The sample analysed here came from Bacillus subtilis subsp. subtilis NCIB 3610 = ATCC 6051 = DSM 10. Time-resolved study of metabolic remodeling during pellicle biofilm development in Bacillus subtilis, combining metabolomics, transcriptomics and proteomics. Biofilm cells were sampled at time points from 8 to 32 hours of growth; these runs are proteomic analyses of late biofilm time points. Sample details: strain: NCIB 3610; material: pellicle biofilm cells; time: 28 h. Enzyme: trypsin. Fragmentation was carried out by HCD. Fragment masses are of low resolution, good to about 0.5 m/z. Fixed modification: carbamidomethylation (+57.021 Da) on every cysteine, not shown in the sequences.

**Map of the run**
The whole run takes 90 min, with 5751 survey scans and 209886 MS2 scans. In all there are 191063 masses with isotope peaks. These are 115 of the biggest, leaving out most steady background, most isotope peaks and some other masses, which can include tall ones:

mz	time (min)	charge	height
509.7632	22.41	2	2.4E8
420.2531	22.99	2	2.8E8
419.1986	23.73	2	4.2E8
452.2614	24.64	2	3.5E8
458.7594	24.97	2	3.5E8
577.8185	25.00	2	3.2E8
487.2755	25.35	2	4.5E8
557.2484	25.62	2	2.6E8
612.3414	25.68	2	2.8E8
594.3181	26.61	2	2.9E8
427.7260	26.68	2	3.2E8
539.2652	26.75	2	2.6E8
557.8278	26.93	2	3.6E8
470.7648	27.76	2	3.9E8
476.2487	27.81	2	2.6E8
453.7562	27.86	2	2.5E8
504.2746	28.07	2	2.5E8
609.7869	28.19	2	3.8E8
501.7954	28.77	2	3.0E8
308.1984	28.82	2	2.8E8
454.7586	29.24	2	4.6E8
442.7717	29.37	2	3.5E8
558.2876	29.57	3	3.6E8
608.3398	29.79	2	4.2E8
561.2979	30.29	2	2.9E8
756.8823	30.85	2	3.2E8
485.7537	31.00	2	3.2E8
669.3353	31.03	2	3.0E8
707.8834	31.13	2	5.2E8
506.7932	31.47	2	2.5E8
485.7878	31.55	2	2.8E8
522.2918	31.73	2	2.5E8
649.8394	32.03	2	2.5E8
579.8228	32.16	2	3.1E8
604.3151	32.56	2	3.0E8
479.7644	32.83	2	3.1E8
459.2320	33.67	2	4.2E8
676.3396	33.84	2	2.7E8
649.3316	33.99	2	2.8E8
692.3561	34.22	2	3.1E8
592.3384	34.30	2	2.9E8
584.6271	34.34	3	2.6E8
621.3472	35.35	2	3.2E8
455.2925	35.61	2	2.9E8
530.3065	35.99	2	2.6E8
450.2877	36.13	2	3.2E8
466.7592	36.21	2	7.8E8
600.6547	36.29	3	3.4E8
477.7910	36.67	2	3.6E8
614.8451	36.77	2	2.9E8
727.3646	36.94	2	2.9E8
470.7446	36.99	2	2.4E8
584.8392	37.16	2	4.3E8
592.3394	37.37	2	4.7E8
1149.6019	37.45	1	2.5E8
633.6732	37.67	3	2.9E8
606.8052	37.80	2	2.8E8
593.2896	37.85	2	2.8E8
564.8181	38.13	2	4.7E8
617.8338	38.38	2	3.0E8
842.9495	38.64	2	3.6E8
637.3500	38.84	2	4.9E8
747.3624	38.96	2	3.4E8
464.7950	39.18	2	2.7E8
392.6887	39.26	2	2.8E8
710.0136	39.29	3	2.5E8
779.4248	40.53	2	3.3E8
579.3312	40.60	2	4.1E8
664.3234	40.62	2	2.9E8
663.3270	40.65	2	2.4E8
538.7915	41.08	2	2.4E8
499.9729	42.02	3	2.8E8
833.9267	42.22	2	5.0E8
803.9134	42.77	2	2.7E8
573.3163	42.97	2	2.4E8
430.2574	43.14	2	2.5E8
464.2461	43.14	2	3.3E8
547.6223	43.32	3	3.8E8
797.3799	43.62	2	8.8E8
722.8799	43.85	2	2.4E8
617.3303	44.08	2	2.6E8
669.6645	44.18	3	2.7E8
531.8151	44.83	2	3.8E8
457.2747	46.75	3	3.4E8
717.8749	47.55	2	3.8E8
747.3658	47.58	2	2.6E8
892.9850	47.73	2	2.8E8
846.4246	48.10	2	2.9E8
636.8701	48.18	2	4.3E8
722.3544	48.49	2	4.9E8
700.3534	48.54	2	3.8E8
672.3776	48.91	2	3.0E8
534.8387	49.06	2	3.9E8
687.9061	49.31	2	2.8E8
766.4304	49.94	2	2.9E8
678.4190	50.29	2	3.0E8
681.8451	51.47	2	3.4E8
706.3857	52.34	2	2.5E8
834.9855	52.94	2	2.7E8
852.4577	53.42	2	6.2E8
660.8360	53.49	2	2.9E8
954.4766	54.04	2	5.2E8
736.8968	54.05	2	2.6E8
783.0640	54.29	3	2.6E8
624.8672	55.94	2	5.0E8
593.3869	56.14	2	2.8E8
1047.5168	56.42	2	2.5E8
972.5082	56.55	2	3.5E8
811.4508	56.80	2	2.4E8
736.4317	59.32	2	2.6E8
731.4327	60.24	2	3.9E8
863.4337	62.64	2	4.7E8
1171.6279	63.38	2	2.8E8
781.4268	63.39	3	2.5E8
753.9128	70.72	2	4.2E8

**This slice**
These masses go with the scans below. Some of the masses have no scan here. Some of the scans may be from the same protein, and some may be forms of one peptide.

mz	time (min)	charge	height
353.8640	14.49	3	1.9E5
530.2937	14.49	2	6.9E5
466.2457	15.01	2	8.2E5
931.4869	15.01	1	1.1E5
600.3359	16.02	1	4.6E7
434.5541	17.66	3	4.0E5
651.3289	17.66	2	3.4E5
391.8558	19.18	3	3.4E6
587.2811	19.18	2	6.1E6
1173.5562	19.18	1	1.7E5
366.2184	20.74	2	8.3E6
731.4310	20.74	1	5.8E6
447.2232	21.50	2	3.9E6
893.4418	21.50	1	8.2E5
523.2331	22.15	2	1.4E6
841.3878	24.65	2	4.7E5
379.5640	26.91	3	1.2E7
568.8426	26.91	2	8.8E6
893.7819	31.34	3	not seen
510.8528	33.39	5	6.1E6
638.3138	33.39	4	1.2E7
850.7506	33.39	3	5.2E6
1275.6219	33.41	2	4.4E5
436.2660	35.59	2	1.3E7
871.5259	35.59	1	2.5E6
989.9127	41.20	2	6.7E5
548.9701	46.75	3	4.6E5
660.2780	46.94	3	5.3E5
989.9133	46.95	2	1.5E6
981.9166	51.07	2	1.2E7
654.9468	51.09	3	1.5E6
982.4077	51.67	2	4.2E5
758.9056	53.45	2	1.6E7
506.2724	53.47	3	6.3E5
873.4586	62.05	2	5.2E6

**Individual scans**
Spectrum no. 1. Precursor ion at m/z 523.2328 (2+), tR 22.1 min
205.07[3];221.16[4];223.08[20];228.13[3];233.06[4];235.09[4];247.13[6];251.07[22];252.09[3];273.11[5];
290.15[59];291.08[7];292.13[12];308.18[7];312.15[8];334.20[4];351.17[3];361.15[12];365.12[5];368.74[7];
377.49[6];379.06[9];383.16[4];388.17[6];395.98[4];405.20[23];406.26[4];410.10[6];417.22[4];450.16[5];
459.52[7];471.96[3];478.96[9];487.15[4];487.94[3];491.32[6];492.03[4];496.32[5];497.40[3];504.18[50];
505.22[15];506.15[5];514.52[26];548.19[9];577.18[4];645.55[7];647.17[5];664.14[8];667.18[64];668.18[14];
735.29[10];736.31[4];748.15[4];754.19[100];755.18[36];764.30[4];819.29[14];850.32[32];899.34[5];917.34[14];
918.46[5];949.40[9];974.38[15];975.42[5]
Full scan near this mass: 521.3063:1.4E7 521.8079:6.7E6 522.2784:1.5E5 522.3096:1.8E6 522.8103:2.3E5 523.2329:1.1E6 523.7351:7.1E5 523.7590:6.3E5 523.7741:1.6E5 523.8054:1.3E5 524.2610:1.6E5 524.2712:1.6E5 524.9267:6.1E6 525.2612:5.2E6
Best candidate: AGYSYVDDR, probability 99%
From: Alkaline phosphatase 3 (phoB, P19405)
Fragment matches:
  290.15 y2
  405.20 y3
  504.18 y4
  667.18 y5
  754.19 y6
  917.34 y7
  974.38 y8
  292.13 b3
  379.06 b4
  273.11 y2-NH3
  388.17 y3-NH3
  487.15 y4-NH3
  899.34 y7-H2O
  478.96 y8-H2O 2+
  361.15 b4-H2O
  514.52 p-H2O 2+
  406.26 y3 13C
  505.22 y4 13C
  668.18 y5 13C
  755.18 y6 13C
  918.46 y7 13C
  975.42 y8 13C

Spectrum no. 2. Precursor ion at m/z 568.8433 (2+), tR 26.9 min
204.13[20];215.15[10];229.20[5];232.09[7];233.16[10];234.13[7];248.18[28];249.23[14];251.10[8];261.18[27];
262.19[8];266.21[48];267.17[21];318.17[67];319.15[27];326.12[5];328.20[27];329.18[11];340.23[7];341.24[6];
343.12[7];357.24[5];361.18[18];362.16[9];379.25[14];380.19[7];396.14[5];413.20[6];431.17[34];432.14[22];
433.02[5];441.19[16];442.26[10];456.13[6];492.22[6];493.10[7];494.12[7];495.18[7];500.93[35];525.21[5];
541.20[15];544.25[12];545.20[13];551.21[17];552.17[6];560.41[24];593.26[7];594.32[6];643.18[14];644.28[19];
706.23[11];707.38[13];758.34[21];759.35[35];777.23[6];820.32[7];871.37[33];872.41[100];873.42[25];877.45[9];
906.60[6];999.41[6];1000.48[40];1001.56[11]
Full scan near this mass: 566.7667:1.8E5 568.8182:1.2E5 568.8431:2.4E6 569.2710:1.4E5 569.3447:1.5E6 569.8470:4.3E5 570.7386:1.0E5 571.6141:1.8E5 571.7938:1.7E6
Best candidate: HKIDVLLGGGK, probability 99%
From: Alkaline phosphatase 3 (phoB, P19405) (or a close relative)
Fragment matches:
  204.13 y2
  261.18 y3
  318.17 y4
  431.17 y5
  544.25 y6
  643.18 y7
  758.34 y8
  871.37 y9
  266.21 b2
  379.25 b3
  494.12 b4
  593.26 b5
  706.23 b6
  413.20 y5-H2O
  248.18 b2-H2O
  361.18 b3-H2O

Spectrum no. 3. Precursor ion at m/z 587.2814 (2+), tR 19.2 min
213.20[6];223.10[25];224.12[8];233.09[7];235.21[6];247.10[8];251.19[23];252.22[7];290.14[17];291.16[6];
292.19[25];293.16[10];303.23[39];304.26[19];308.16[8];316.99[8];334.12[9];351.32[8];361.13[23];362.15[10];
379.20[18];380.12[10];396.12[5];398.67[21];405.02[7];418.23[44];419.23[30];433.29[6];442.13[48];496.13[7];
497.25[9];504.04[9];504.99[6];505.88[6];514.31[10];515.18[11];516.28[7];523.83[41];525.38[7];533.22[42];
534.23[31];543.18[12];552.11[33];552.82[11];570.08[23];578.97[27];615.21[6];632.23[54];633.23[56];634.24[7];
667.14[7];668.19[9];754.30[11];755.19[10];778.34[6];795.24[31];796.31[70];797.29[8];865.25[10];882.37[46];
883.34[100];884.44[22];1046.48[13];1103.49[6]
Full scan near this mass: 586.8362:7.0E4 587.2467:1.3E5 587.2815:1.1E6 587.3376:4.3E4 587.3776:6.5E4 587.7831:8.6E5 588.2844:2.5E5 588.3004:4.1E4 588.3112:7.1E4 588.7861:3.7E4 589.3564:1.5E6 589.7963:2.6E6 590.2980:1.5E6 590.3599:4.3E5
Relative to scan 1, the neutral mass is about 128.10 Da heavier. The peaks in common include that scan's b3 and b4. Moved by the same mass: that scan's y2 to 418.23 (y3 here), y3 to 533.22 (y4 here), y4 to 632.23 (y5 here), y5 to 795.24 (y6 here), y6 to 882.37 (y7 here).
Best candidate: AGYSYVDDRK, probability 99%
From: Alkaline phosphatase 3 (phoB, P19405)
Fragment matches:
  303.23 y2
  418.23 y3
  533.22 y4
  632.23 y5
  316.99 y5 2+
  795.24 y6
  882.37 y7
  442.13 y7 2+
  552.11 y9 2+
  292.19 b3
  379.20 b4
  515.18 y4-H2O
  615.21 y5-NH3
  778.34 y6-NH3
  361.13 b4-H2O
  351.32 a4

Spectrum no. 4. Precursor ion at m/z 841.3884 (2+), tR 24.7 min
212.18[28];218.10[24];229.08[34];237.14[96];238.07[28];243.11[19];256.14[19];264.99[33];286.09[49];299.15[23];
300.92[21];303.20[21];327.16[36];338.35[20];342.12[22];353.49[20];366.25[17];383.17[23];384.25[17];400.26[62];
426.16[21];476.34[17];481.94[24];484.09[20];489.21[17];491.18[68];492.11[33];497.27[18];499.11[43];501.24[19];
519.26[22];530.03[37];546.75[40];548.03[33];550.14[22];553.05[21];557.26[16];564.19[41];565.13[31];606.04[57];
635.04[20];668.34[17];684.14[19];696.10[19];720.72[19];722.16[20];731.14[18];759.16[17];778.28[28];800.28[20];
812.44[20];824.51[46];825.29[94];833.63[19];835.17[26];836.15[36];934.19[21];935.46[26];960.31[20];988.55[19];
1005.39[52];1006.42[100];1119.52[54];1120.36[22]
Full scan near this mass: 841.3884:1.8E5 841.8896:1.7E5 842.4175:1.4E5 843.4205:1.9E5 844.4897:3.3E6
Best candidate: TYNNAIAVDNDGSEAK, probability 99%
From: Alkaline phosphatase 3 (phoB, P19405)
Fragment matches:
  218.10 y2
  491.18 y5
  835.17 y8
  1005.39 y10
  264.99 b2
  564.19 b5
  237.14 a2

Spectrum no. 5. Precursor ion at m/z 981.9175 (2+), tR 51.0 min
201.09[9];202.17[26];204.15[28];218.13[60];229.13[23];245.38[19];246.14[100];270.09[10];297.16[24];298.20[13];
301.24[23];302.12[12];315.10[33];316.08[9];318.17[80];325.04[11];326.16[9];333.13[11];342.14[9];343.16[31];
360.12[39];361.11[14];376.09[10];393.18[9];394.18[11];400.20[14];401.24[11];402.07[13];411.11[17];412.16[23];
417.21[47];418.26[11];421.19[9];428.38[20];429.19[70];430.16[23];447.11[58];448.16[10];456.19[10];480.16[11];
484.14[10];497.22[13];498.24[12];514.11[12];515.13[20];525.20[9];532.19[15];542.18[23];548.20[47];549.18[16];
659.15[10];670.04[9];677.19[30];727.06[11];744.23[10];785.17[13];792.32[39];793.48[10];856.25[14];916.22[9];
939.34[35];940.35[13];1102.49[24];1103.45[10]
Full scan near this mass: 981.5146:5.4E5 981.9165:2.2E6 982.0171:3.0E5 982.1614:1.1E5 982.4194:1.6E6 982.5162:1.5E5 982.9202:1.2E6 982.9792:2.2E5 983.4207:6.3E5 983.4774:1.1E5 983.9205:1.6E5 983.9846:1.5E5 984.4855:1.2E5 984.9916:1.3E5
Best candidate: NMNSIADDYFDEMVNGK, probability 99%
From: Alkaline phosphatase 3 (phoB, P19405)
Fragment matches:
  204.15 y2
  318.17 y3
  417.21 y4
  548.20 y5
  677.19 y6
  792.32 y7
  939.34 y8
  1102.49 y9
  246.14 b2
  360.12 b3
  447.11 b4
  400.20 y4-NH3
  229.13 b2-NH3
  342.14 b3-H2O
  343.16 b3-NH3
  429.19 b4-H2O
  542.18 b5-H2O
  218.13 a2
  532.19 a5
  361.11 b3 13C
  418.26 y4 13C
  448.16 b4 13C
  549.18 y5 13C
  793.48 y7 13C
  940.35 y8 13C
  1103.45 y9 13C

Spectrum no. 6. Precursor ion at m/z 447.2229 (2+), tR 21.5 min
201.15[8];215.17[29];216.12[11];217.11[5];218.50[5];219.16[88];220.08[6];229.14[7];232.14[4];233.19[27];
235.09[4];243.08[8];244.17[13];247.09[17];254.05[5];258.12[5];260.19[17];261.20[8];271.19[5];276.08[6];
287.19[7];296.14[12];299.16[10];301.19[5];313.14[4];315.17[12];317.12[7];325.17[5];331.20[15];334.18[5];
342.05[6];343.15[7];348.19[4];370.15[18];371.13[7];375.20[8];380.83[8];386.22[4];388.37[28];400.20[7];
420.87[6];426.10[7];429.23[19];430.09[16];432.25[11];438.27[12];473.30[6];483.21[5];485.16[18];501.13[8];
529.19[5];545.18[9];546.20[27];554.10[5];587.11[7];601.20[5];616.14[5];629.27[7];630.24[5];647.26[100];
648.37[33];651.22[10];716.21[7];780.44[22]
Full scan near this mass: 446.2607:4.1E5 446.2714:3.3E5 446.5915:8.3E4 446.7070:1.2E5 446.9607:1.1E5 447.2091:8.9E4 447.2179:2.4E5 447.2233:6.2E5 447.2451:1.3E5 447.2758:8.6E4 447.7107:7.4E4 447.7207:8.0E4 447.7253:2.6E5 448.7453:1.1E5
Best candidate: DMTNTAIK, probability 98%
From: Alkaline phosphatase 3 (phoB, P19405)
Fragment matches:
  260.19 y2
  331.20 y3
  432.25 y4
  647.26 y6
  247.09 b2
  348.19 b3
  629.27 y6-H2O
  545.18 b5-H2O
  616.14 b6-H2O
  219.16 a2
  546.20 b5-NH3 or y5
  438.27 p-H2O 2+
  648.37 y6 13C

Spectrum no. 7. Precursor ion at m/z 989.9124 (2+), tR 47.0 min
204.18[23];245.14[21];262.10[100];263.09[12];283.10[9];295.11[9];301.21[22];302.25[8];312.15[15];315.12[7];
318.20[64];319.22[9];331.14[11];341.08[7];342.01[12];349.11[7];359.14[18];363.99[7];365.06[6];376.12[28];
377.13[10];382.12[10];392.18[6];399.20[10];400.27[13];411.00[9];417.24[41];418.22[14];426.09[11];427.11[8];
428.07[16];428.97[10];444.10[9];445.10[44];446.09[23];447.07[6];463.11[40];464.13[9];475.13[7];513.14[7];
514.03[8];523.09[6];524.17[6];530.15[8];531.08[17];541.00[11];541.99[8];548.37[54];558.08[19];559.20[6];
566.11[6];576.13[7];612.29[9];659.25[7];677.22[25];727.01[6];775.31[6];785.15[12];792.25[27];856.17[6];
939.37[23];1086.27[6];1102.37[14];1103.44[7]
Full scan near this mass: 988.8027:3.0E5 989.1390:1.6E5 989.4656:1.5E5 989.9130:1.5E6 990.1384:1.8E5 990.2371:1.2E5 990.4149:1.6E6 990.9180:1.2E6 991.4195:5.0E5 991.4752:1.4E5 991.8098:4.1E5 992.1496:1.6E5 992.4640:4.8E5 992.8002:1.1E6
Compared with scan 5, this peptide measures about 15.99 Da heavier. The peaks in common include that scan's y2, y3, y4, y5, y6, y7, y8 and y9. Moved by the same mass: scan 5's b2 to 262.10, b3 to 376.12, b4 to 463.11.
Best candidate: NM[Oxidation]NSIADDYFDEMVNGK, probability 99%
From: Alkaline phosphatase 3 (phoB, P19405)
Fragment matches:
  204.18 y2
  318.20 y3
  417.24 y4
  548.37 y5
  677.22 y6
  792.25 y7
  939.37 y8
  1102.37 y9
  262.10 b2
  376.12 b3
  463.11 b4
  576.13 b5
  301.21 y3-NH3
  399.20 y4-H2O
  400.27 y4-NH3
  659.25 y6-H2O
  775.31 y7-NH3
  245.14 b2-NH3
  359.14 b3-NH3
  445.10 b4-H2O
  377.13 b3 13C
  418.22 y4 13C
  464.13 b4 13C
  1103.44 y9 13C

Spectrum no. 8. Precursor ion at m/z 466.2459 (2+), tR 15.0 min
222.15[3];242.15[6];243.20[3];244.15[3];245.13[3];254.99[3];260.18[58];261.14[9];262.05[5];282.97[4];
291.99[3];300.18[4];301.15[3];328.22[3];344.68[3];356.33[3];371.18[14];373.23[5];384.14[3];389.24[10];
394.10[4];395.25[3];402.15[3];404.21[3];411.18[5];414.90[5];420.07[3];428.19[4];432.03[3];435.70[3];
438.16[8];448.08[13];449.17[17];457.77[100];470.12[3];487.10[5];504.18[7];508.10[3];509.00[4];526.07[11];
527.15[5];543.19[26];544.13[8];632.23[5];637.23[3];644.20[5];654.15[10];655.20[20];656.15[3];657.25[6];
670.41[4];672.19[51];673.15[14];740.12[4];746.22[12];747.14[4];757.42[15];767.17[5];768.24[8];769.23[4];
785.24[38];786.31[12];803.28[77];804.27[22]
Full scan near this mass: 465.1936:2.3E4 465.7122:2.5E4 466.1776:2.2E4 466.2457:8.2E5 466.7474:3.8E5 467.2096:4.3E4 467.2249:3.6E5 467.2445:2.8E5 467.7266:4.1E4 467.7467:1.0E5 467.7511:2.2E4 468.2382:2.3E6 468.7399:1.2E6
Best candidate: KGNQDEIK, probability 99%
From: Alkaline phosphatase 3 (phoB, P19405)
Fragment matches:
  260.18 y2
  389.24 y3
  504.18 y4
  632.23 y5
  746.22 y6
  803.28 y7
  300.18 b3
  428.19 b4
  543.19 b5
  672.19 b6
  785.24 b7
  371.18 y3-H2O
  282.97 b3-NH3
  411.18 b4-NH3
  526.07 b5-NH3
  654.15 b6-H2O
  655.20 b6-NH3
  768.24 b7-NH3
  527.15 b5-NH3 13C
  544.13 b5 13C
  656.15 b6-NH3 13C
  673.15 b6 13C
  747.14 y6 13C
  769.23 b7-NH3 13C
  804.27 y7 13C

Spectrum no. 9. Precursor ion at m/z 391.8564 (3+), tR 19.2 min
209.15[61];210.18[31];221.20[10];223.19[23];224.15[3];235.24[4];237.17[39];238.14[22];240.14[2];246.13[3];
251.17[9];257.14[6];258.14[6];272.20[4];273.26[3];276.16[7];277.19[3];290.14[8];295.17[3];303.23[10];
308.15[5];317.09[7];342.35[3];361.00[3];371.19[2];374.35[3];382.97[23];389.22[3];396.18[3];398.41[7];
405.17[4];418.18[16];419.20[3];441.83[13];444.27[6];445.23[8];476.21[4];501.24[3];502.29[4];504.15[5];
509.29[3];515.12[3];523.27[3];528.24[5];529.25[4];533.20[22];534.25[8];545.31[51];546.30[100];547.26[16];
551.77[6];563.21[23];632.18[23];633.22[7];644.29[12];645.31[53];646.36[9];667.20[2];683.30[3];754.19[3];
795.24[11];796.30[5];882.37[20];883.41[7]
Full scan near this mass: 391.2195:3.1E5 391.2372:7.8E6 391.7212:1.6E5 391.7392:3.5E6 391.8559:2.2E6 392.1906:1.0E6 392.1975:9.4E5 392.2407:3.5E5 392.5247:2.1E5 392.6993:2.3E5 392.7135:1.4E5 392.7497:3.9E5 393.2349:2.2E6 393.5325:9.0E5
The same neutral mass as scan 3, at another charge and at about the same time. Shared peaks include scan 3's y2, y3, y4, y5, y6, y7, y7 2+ and y9 2+.
Best candidate: AGYSYVDDRK, probability 99%
From: Alkaline phosphatase 3 (phoB, P19405)
Fragment matches:
  303.23 y2
  418.18 y3
  533.20 y4
  632.18 y5
  795.24 y6
  882.37 y7
  441.83 y7 2+
  523.27 y8 2+
  551.77 y9 2+
  419.20 y3 13C
  534.25 y4 13C
  633.22 y5 13C
  796.30 y6 13C
  883.41 y7 13C

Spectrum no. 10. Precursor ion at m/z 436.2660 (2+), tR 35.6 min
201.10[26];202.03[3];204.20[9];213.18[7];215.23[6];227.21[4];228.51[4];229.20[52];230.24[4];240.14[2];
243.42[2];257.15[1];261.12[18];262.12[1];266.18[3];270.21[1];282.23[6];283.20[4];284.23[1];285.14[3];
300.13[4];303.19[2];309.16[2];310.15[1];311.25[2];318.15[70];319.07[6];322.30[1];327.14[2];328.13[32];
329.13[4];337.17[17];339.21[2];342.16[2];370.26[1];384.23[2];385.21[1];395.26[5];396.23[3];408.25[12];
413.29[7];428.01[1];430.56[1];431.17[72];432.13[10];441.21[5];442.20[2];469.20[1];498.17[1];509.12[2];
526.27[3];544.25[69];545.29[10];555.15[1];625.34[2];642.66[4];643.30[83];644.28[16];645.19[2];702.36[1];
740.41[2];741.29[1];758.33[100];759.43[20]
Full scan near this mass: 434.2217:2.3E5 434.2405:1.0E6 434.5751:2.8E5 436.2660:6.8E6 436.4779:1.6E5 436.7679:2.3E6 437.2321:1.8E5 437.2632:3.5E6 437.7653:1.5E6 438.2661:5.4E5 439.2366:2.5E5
Relative to scan 2, this peptide measures about 265.15 Da lighter. Recurring here: that scan's y2, y3, y4, y5, y6, y7 and y8. Shifted by that mass: scan 2's b4 to 229.20 (b2 here), b5 to 328.13 (b3 here), b6 to 441.21 (b4 here).
Best candidate: IDVLLGGGK, probability 99%
From: Alkaline phosphatase 3 (phoB, P19405) (or a close relative)
Fragment matches:
  204.20 y2
  261.12 y3
  318.15 y4
  431.17 y5
  544.25 y6
  643.30 y7
  758.33 y8
  229.20 b2
  328.13 b3
  441.21 b4
  740.41 y8-H2O
  201.10 a2
  432.13 y5 13C
  442.20 b4 13C
  545.29 y6 13C
  644.28 y7 13C
  741.29 y8-H2O 13C
  759.43 y8 13C

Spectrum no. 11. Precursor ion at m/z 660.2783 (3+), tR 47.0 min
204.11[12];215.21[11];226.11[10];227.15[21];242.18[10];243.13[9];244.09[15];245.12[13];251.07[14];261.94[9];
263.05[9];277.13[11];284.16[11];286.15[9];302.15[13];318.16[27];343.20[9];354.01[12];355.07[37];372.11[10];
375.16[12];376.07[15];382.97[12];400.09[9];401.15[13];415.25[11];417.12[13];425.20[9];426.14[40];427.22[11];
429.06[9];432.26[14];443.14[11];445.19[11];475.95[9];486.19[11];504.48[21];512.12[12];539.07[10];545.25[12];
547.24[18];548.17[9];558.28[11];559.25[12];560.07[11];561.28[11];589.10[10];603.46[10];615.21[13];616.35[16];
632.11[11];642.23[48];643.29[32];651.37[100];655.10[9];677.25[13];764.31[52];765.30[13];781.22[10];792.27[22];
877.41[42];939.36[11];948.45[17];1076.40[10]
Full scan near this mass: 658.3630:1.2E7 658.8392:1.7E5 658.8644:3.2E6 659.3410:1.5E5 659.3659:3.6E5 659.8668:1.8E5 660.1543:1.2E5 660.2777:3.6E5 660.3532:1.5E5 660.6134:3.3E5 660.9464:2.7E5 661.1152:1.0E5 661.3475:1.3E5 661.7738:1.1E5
Same neutral mass as scan 7, in a different charge state and at about the same time. Recurring here: that scan's b2, b3, y2, y3, y4, y6, y7 and y8.
Best candidate: NM[Oxidation]NSIADDYFDEMVNGK, probability 99%
From: Alkaline phosphatase 3 (phoB, P19405)
Fragment matches:
  204.11 y2
  318.16 y3
  417.12 y4
  677.25 y6
  792.27 y7
  939.36 y8
  261.94 b2
  376.07 b3
  877.41 b8
  651.37 b11 2+

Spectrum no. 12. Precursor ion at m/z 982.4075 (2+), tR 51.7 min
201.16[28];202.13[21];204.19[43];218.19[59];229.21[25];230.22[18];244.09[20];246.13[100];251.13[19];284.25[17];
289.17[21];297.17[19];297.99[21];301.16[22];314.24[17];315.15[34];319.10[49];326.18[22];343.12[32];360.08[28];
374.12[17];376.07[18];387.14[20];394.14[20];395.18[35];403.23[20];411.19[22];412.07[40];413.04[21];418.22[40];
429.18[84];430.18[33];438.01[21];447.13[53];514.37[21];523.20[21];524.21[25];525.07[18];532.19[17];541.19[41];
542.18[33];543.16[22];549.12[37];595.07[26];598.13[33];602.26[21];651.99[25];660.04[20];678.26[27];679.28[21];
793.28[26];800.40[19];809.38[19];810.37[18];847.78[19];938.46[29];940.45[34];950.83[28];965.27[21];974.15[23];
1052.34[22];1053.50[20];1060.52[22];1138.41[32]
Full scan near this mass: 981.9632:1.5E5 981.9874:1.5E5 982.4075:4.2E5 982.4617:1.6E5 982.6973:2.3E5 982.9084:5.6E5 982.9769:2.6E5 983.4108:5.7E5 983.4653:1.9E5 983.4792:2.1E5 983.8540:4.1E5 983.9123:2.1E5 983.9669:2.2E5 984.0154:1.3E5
Relative to scan 5, the neutral mass is about 0.98 Da heavier. The peaks in common include scan 5's b2, b3, b4 and y2.
Best candidate: NMNSIADDYFDEMVN[Deamidated]GK, probability 99%
From: Alkaline phosphatase 3 (phoB, P19405)
Fragment matches:
  204.19 y2
  319.10 y3
  418.22 y4
  549.12 y5
  678.26 y6
  793.28 y7
  940.45 y8
  246.13 b2
  360.08 b3
  447.13 b4
  301.16 y3-H2O
  343.12 b3-NH3
  429.18 b4-H2O
  218.19 a2
  532.19 a5 or y5-NH3
  430.18 b4-H2O 13C

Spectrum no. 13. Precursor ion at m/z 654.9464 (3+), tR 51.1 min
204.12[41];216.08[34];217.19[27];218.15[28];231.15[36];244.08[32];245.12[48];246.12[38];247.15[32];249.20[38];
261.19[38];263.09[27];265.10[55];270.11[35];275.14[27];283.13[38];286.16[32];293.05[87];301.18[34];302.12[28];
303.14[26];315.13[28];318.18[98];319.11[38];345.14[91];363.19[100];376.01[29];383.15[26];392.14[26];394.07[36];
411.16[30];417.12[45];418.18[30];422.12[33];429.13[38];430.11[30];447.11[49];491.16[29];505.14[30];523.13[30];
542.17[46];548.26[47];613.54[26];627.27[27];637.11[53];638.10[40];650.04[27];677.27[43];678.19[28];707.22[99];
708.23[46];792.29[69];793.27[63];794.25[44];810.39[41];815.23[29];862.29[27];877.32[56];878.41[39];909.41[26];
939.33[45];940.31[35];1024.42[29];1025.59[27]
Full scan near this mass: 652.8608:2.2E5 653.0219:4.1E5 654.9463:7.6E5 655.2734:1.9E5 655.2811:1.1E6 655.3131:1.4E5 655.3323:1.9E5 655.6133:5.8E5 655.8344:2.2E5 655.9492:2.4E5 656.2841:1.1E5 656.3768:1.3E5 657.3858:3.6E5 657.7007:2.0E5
Same neutral mass as scan 5, in a different charge state and at about the same time. Recurring here: that scan's b4, y2, y3, y4, y5, y6, y7 and y8.
Best candidate: NMNSIADDYFDEMVNGK, probability 99%
From: Alkaline phosphatase 3 (phoB, P19405)
Fragment matches:
  204.12 y2
  318.18 y3
  417.12 y4
  548.26 y5
  275.14 y5 2+
  677.27 y6
  792.29 y7
  939.33 y8
  447.11 b4
  1024.42 b9
  429.13 b4-H2O
  542.17 b5-H2O

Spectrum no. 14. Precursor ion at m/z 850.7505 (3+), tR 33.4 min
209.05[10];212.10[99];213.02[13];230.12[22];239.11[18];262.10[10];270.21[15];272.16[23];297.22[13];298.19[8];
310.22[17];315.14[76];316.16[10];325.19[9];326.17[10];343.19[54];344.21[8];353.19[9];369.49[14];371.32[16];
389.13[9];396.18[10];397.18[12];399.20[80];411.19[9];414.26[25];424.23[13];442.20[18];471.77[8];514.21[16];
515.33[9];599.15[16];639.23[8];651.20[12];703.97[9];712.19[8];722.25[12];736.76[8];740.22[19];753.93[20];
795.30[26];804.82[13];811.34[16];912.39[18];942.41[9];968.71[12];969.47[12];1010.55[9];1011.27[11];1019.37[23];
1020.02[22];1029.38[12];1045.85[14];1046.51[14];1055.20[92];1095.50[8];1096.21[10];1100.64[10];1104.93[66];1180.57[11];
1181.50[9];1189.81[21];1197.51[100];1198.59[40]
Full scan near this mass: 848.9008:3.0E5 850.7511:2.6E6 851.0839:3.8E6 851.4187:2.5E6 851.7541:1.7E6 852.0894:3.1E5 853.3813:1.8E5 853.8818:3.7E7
Best candidate: ATGLVATSEITHATPASFGSHDHSR, probability 99%
From: Alkaline phosphatase 3 (phoB, P19405)
Fragment matches:
  262.10 y2
  399.20 y3
  514.21 y4
  651.20 y5
  795.30 y7
  942.41 y8
  471.77 y8 2+
  1029.38 y9
  1197.51 y11
  753.93 y14 2+
  1055.20 y20 2+
  703.97 y20 3+
  1104.93 y21 2+
  736.76 y21 3+
  1189.81 y23 2+
  230.12 b3
  343.19 b4
  442.20 b5
  212.10 b3-H2O
  325.19 b4-H2O
  424.23 b5-H2O
  315.14 a4
  414.26 a5
  326.17 y5 2+ or b4-NH3
  804.82 b17 2+ or y15 2+
  1019.37 y19 2+ or b21 2+
  1198.59 y11 13C

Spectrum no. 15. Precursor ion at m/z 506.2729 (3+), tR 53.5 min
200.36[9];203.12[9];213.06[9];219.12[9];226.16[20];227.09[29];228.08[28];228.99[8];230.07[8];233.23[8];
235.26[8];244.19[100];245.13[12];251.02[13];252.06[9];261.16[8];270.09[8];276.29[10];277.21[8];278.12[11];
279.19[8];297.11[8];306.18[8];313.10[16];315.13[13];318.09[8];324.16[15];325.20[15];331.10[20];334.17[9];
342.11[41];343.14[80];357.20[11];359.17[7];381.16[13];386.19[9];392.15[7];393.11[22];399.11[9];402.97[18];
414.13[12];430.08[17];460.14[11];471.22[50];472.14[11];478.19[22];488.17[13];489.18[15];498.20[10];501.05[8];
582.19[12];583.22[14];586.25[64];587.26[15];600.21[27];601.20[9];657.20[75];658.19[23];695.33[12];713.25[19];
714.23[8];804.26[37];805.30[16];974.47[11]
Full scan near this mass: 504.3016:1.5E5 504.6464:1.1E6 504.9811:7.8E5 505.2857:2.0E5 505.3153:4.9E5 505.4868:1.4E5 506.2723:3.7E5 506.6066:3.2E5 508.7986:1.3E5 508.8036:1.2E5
Best candidate: DSQVLGLFADGGLPK, probability 99%
From: Alkaline phosphatase 3 (phoB, P19405)
Fragment matches:
  244.19 y2
  357.20 y3
  414.13 y4
  471.22 y5
  586.25 y6
  657.20 y7
  804.26 y8
  402.97 y8 2+
  974.47 y10
  488.17 y10 2+
  203.12 b2
  331.10 b3
  430.08 b4
  600.21 b6
  713.25 b7
  226.16 y2-H2O
  313.10 b3-H2O
  582.19 b6-H2O
  583.22 b6-NH3
  472.14 y5 13C
  587.26 y6 13C
  601.20 b6 13C
  658.19 y7 13C
  714.23 b7 13C
  805.30 y8 13C

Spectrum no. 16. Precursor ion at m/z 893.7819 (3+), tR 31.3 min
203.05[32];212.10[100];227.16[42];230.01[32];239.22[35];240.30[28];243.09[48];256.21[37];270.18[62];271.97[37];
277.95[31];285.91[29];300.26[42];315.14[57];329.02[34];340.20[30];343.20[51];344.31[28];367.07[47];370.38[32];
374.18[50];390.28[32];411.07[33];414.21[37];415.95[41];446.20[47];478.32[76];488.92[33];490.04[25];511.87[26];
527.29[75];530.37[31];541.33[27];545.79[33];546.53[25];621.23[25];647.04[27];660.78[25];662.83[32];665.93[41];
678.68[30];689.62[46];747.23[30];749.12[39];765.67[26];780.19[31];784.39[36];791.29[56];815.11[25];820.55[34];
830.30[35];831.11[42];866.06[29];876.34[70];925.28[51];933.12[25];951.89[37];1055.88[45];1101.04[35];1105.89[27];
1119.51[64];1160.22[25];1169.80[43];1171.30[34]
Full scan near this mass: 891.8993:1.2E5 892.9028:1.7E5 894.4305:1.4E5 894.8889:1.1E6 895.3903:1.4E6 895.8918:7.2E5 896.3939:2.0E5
Best candidate: ATGLVATSEITHATPASFGSHDHSRK picked at isotope +1, probability 85%
From: Alkaline phosphatase 3 (phoB, P19405)
Fragment matches:
  390.28 y3
  527.29 y4
  545.79 y15 3+
  925.28 y17 2+
  1119.51 y21 2+
  230.01 b3
  343.20 b4
  830.30 b9

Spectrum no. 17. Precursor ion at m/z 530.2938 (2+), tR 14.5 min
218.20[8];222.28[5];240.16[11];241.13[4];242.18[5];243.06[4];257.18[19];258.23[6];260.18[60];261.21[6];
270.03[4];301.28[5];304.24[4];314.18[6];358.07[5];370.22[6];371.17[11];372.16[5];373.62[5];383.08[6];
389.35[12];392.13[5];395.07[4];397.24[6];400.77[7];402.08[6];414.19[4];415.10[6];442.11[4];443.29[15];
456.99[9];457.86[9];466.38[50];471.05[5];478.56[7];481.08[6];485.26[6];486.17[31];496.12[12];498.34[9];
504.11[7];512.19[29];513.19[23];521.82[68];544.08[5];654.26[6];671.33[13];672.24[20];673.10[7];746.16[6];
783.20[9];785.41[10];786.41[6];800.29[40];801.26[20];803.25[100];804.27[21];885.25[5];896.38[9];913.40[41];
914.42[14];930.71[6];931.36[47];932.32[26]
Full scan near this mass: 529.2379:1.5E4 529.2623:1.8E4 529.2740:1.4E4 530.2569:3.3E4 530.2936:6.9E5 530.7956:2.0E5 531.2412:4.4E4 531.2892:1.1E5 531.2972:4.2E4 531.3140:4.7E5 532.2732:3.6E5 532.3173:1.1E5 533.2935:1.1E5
Compared with scan 8, this peptide measures about 128.10 Da heavier. Recurring here: scan 8's y2, y3 and y7. Shifted by that mass: that scan's b5 to 671.33 (b6 here), b6 to 800.29 (b7 here), b7 to 913.40 (b8 here).
Best candidate: KKGNQDEIK, probability 99%
From: Alkaline phosphatase 3 (phoB, P19405)
Fragment matches:
  260.18 y2
  389.35 y3
  373.62 y6 2+
  803.25 y7
  931.36 y8
  466.38 y8 2+
  257.18 b2
  314.18 b3
  671.33 b6
  800.29 b7
  913.40 b8
  242.18 y2-H2O
  371.17 y3-H2O
  785.41 y7-H2O
  240.16 b2-NH3
  654.26 b6-NH3
  896.38 b8-NH3
  801.26 b7 13C
  804.27 y7 13C
  932.32 y8 13C

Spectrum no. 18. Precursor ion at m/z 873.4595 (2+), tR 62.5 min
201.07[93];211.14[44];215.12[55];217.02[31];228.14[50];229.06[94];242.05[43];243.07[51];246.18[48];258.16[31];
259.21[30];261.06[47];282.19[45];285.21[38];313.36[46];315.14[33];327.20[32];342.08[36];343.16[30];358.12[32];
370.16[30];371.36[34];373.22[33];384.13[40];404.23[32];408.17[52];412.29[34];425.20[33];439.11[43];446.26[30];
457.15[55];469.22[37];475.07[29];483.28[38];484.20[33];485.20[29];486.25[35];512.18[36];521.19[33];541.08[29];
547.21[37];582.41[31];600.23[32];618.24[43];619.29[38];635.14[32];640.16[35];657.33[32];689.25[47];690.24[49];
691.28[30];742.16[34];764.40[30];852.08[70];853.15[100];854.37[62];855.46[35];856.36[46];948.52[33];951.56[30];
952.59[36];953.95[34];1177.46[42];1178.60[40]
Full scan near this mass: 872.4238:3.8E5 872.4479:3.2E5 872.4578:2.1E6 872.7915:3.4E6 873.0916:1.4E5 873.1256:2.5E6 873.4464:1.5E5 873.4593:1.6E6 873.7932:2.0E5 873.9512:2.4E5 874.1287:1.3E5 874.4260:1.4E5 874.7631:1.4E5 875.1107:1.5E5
Best candidate: EVLNIDNAIENIFNK, probability 99%
From: a variant or close relative of Alkaline phosphatase 3 (phoB, P19405)
Fragment matches:
  261.06 y2
  408.17 y3
  521.19 y4
  635.14 y5
  764.40 y6
  948.52 y8
  475.07 y8 2+
  1177.46 y10
  229.06 b2
  342.08 b3
  243.07 y2-H2O
  201.07 a2
  541.08 a5
  439.11 b4-NH3 or y7 2+

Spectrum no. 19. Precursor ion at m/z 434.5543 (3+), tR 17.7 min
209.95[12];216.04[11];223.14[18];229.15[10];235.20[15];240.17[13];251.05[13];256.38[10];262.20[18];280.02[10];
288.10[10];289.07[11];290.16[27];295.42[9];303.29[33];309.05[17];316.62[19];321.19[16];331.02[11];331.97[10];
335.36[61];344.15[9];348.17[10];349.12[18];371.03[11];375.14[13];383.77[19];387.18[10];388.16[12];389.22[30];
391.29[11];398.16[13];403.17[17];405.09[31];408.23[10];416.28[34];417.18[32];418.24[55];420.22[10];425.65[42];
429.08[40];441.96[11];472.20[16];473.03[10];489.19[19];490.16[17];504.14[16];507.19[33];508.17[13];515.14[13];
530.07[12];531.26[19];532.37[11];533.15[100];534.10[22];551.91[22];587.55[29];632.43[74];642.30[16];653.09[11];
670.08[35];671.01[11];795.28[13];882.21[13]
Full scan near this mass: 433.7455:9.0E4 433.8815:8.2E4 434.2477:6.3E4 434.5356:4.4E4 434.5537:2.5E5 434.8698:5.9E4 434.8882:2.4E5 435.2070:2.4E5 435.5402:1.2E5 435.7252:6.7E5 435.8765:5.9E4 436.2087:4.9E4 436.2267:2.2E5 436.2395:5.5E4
Compared with scan 3, this peptide measures about 128.09 Da heavier. Shared peaks include scan 3's y2, y3, y4, y5, y5 2+, y6, y7 2+ and y9 2+. Shifted by that mass: scan 3's b3 to 420.22 (b4 here), b4 to 507.19 (b5 here).
Best candidate: KAGYSYVDDRK, probability 99%
From: Alkaline phosphatase 3 (phoB, P19405)
Fragment matches:
  303.29 y2
  418.24 y3
  533.15 y4
  632.43 y5
  316.62 y5 2+
  795.28 y6
  398.16 y6 2+
  441.96 y7 2+
  551.91 y9 2+
  587.55 y10 2+
  420.22 b4
  507.19 b5
  403.17 b4-NH3
  229.15 a3
  508.17 b5 13C
  534.10 y4 13C

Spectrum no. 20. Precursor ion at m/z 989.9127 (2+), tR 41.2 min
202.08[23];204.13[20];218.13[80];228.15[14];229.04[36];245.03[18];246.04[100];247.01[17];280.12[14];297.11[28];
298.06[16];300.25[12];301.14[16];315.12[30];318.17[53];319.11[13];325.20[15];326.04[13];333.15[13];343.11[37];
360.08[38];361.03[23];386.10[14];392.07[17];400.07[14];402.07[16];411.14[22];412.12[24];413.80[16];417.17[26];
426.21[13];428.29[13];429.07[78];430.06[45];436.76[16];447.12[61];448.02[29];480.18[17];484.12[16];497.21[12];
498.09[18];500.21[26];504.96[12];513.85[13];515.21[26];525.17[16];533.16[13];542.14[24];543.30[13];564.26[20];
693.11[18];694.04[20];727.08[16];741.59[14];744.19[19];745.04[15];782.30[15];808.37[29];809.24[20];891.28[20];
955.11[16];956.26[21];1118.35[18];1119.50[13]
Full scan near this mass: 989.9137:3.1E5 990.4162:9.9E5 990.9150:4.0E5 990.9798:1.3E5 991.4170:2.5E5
The same precursor as scan 7, but 6 min earlier. A modification may sit on another residue here, which would move the fragments between the two sites. Shared peaks include scan 7's y2, y3 and y4.
Best candidate: NMNSIADDYFDEM[Oxidation]VNGK, probability 99%
From: Alkaline phosphatase 3 (phoB, P19405)
Fragment matches:
  204.13 y2
  318.17 y3
  417.17 y4
  564.26 y5
  808.37 y7
  1118.35 y9
  246.04 b2
  360.08 b3
  447.12 b4
  301.14 y3-NH3
  229.04 b2-NH3
  343.11 b3-NH3
  429.07 b4-H2O
  542.14 b5-H2O
  218.13 a2
  809.24 y7 13C
  1119.50 y9 13C

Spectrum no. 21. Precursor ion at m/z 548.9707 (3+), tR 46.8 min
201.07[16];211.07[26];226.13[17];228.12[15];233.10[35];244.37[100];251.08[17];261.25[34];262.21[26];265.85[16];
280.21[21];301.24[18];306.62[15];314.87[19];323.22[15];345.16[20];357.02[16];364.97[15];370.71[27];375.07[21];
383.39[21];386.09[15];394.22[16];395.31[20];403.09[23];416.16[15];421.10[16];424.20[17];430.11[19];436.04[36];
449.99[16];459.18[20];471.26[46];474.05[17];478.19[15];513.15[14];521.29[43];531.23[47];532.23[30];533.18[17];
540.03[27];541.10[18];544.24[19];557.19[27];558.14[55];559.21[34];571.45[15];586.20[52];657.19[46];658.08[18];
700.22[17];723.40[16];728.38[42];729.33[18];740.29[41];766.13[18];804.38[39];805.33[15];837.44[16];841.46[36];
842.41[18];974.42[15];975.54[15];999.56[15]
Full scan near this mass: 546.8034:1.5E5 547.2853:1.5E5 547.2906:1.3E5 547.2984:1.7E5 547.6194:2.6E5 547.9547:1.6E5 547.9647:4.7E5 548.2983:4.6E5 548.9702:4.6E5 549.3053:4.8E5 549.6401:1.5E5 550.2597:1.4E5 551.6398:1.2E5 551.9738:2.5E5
Relative to scan 15, the neutral mass is about 128.09 Da heavier. Shared peaks include that scan's y2, y3, y5, y6, y7, y8 and y10. Shifted by that mass: that scan's b4 to 558.14 (b5 here), b6 to 728.38 (b7 here), b7 to 841.46 (b8 here).
Best candidate: KDSQVLGLFADGGLPK, probability 99%
From: Alkaline phosphatase 3 (phoB, P19405)
Fragment matches:
  244.37 y2
  357.02 y3
  471.26 y5
  586.20 y6
  657.19 y7
  804.38 y8
  974.42 y10
  544.24 y11 2+
  558.14 b5
  728.38 b7
  364.97 b7 2+
  841.46 b8
  421.10 b8 2+
  521.29 b10-H2O 2+
  226.13 b2-H2O or y2-H2O
  459.18 b4 or y9 2+
  729.33 b7 13C
  805.33 y8 13C
  842.41 b8 13C

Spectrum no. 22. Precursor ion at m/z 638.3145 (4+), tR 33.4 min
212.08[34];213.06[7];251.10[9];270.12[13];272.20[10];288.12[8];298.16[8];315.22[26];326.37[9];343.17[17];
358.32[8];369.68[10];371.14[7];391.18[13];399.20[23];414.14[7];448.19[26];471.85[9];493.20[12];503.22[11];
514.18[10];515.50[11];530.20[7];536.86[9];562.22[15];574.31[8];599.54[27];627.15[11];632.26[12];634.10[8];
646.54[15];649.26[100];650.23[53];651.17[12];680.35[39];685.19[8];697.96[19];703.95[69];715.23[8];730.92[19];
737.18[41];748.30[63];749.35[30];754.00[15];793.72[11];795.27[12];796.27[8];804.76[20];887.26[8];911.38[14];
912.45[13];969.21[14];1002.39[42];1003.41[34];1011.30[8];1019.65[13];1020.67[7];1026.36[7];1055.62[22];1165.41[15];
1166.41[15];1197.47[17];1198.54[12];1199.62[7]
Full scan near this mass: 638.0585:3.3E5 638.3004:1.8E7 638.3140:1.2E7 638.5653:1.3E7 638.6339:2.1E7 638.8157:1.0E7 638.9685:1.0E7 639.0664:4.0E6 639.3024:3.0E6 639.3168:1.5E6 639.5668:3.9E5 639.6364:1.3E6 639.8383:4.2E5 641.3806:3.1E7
Same neutral mass as scan 14, at another charge and at about the same time. Recurring here: scan 14's y3, y4, y7, y8 2+, y11, y14 2+, y20 3+ and y21 3+.
Best candidate: ATGLVATSEITHATPASFGSHDHSR, probability 99%
From: Alkaline phosphatase 3 (phoB, P19405)
Fragment matches:
  399.20 y3
  514.18 y4
  326.37 y5 2+
  369.68 y6 2+
  795.27 y7
  471.85 y8 2+
  515.50 y9 2+
  1197.47 y11
  599.54 y11 2+
  685.19 y13 2+
  754.00 y14 2+
  503.22 y14 3+
  536.86 y15 3+
  574.31 y16 3+
  969.21 y18 2+
  646.54 y18 3+
  1019.65 y19 2+
  680.35 y19 3+
  703.95 y20 3+
  737.18 y21 3+
  343.17 b4
  627.15 b13 2+
  212.08 b3-H2O
  1026.36 b11-H2O
  315.22 a4
  414.14 a5
  804.76 b17 2+ or y15 2+
  1198.54 y11 13C

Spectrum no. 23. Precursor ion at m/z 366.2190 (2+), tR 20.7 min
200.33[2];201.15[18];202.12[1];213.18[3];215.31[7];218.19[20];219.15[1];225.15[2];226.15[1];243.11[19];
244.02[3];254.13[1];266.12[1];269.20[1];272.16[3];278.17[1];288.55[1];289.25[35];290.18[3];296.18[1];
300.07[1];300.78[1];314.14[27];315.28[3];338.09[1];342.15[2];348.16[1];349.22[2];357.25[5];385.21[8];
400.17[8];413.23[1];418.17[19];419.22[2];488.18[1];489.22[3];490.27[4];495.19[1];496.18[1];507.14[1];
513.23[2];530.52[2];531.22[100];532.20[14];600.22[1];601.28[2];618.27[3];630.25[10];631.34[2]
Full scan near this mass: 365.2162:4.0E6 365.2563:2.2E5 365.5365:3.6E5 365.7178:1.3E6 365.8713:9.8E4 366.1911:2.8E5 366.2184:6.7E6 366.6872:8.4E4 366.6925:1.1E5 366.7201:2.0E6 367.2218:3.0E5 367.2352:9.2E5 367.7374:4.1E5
Best candidate: TVLEAAK, probability 99%
From: Alkaline phosphatase 3 (phoB, P19405)
Fragment matches:
  218.19 y2
  289.25 y3
  418.17 y4
  531.22 y5
  630.25 y6
  201.15 b2
  314.14 b3
  272.16 y3-NH3
  400.17 y4-H2O
  357.25 p-H2O 2+
  419.22 y4 13C
  532.20 y5 13C
  631.34 y6 13C

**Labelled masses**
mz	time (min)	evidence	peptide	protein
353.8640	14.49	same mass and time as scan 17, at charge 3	KKGNQDEIK	phoB
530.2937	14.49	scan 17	KKGNQDEIK	phoB
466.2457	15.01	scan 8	KGNQDEIK	phoB
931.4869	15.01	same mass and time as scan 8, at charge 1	KGNQDEIK	phoB
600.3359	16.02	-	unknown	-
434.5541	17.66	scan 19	KAGYSYVDDRK	phoB
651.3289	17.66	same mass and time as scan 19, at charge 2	KAGYSYVDDRK	phoB
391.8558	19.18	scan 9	AGYSYVDDRK	phoB
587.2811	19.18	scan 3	AGYSYVDDRK	phoB
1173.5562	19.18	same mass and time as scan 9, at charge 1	AGYSYVDDRK	phoB
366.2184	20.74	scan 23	TVLEAAK	phoB
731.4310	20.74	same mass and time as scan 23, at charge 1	TVLEAAK	phoB
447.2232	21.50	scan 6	DMTNTAIK	phoB
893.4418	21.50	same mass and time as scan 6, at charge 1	DMTNTAIK	phoB
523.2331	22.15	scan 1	AGYSYVDDR	phoB
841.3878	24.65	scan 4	TYNNAIAVDNDGSEAK	phoB
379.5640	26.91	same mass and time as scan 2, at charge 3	HKIDVLLGGGK	phoB (or a close relative)
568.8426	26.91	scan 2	HKIDVLLGGGK	phoB (or a close relative)
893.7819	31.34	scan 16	ATGLVATSEITHATPASFGSHDHSRK picked at isotope +1	phoB
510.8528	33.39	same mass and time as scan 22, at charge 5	ATGLVATSEITHATPASFGSHDHSR	phoB
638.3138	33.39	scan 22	ATGLVATSEITHATPASFGSHDHSR	phoB
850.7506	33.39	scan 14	ATGLVATSEITHATPASFGSHDHSR	phoB
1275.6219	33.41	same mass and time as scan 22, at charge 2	ATGLVATSEITHATPASFGSHDHSR	phoB
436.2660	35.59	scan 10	IDVLLGGGK	phoB (or a close relative)
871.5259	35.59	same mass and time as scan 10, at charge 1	IDVLLGGGK	phoB (or a close relative)
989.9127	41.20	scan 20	NMNSIADDYFDEM[Oxidation]VNGK	phoB
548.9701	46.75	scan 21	KDSQVLGLFADGGLPK	phoB
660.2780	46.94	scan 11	NM[Oxidation]NSIADDYFDEMVNGK	phoB
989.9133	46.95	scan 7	NM[Oxidation]NSIADDYFDEMVNGK	phoB
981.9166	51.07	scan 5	NMNSIADDYFDEMVNGK	phoB
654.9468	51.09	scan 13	NMNSIADDYFDEMVNGK	phoB
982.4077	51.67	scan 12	NMNSIADDYFDEMVN[Deamidated]GK	phoB
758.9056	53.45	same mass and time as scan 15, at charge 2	DSQVLGLFADGGLPK	phoB
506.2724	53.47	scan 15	DSQVLGLFADGGLPK	phoB
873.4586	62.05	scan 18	EVLNIDNAIENIFNK	a variant or close relative of phoB

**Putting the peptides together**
- Scans 1, 2, 3, 4, 5, 6, 7, 8, 9, 10, 11, 12, 13, 14, 15, 16, 17, 18, 19, 20, 21, 22 and 23: 16 peptides of Alkaline phosphatase 3 (phoB, P19405) or of its close relatives.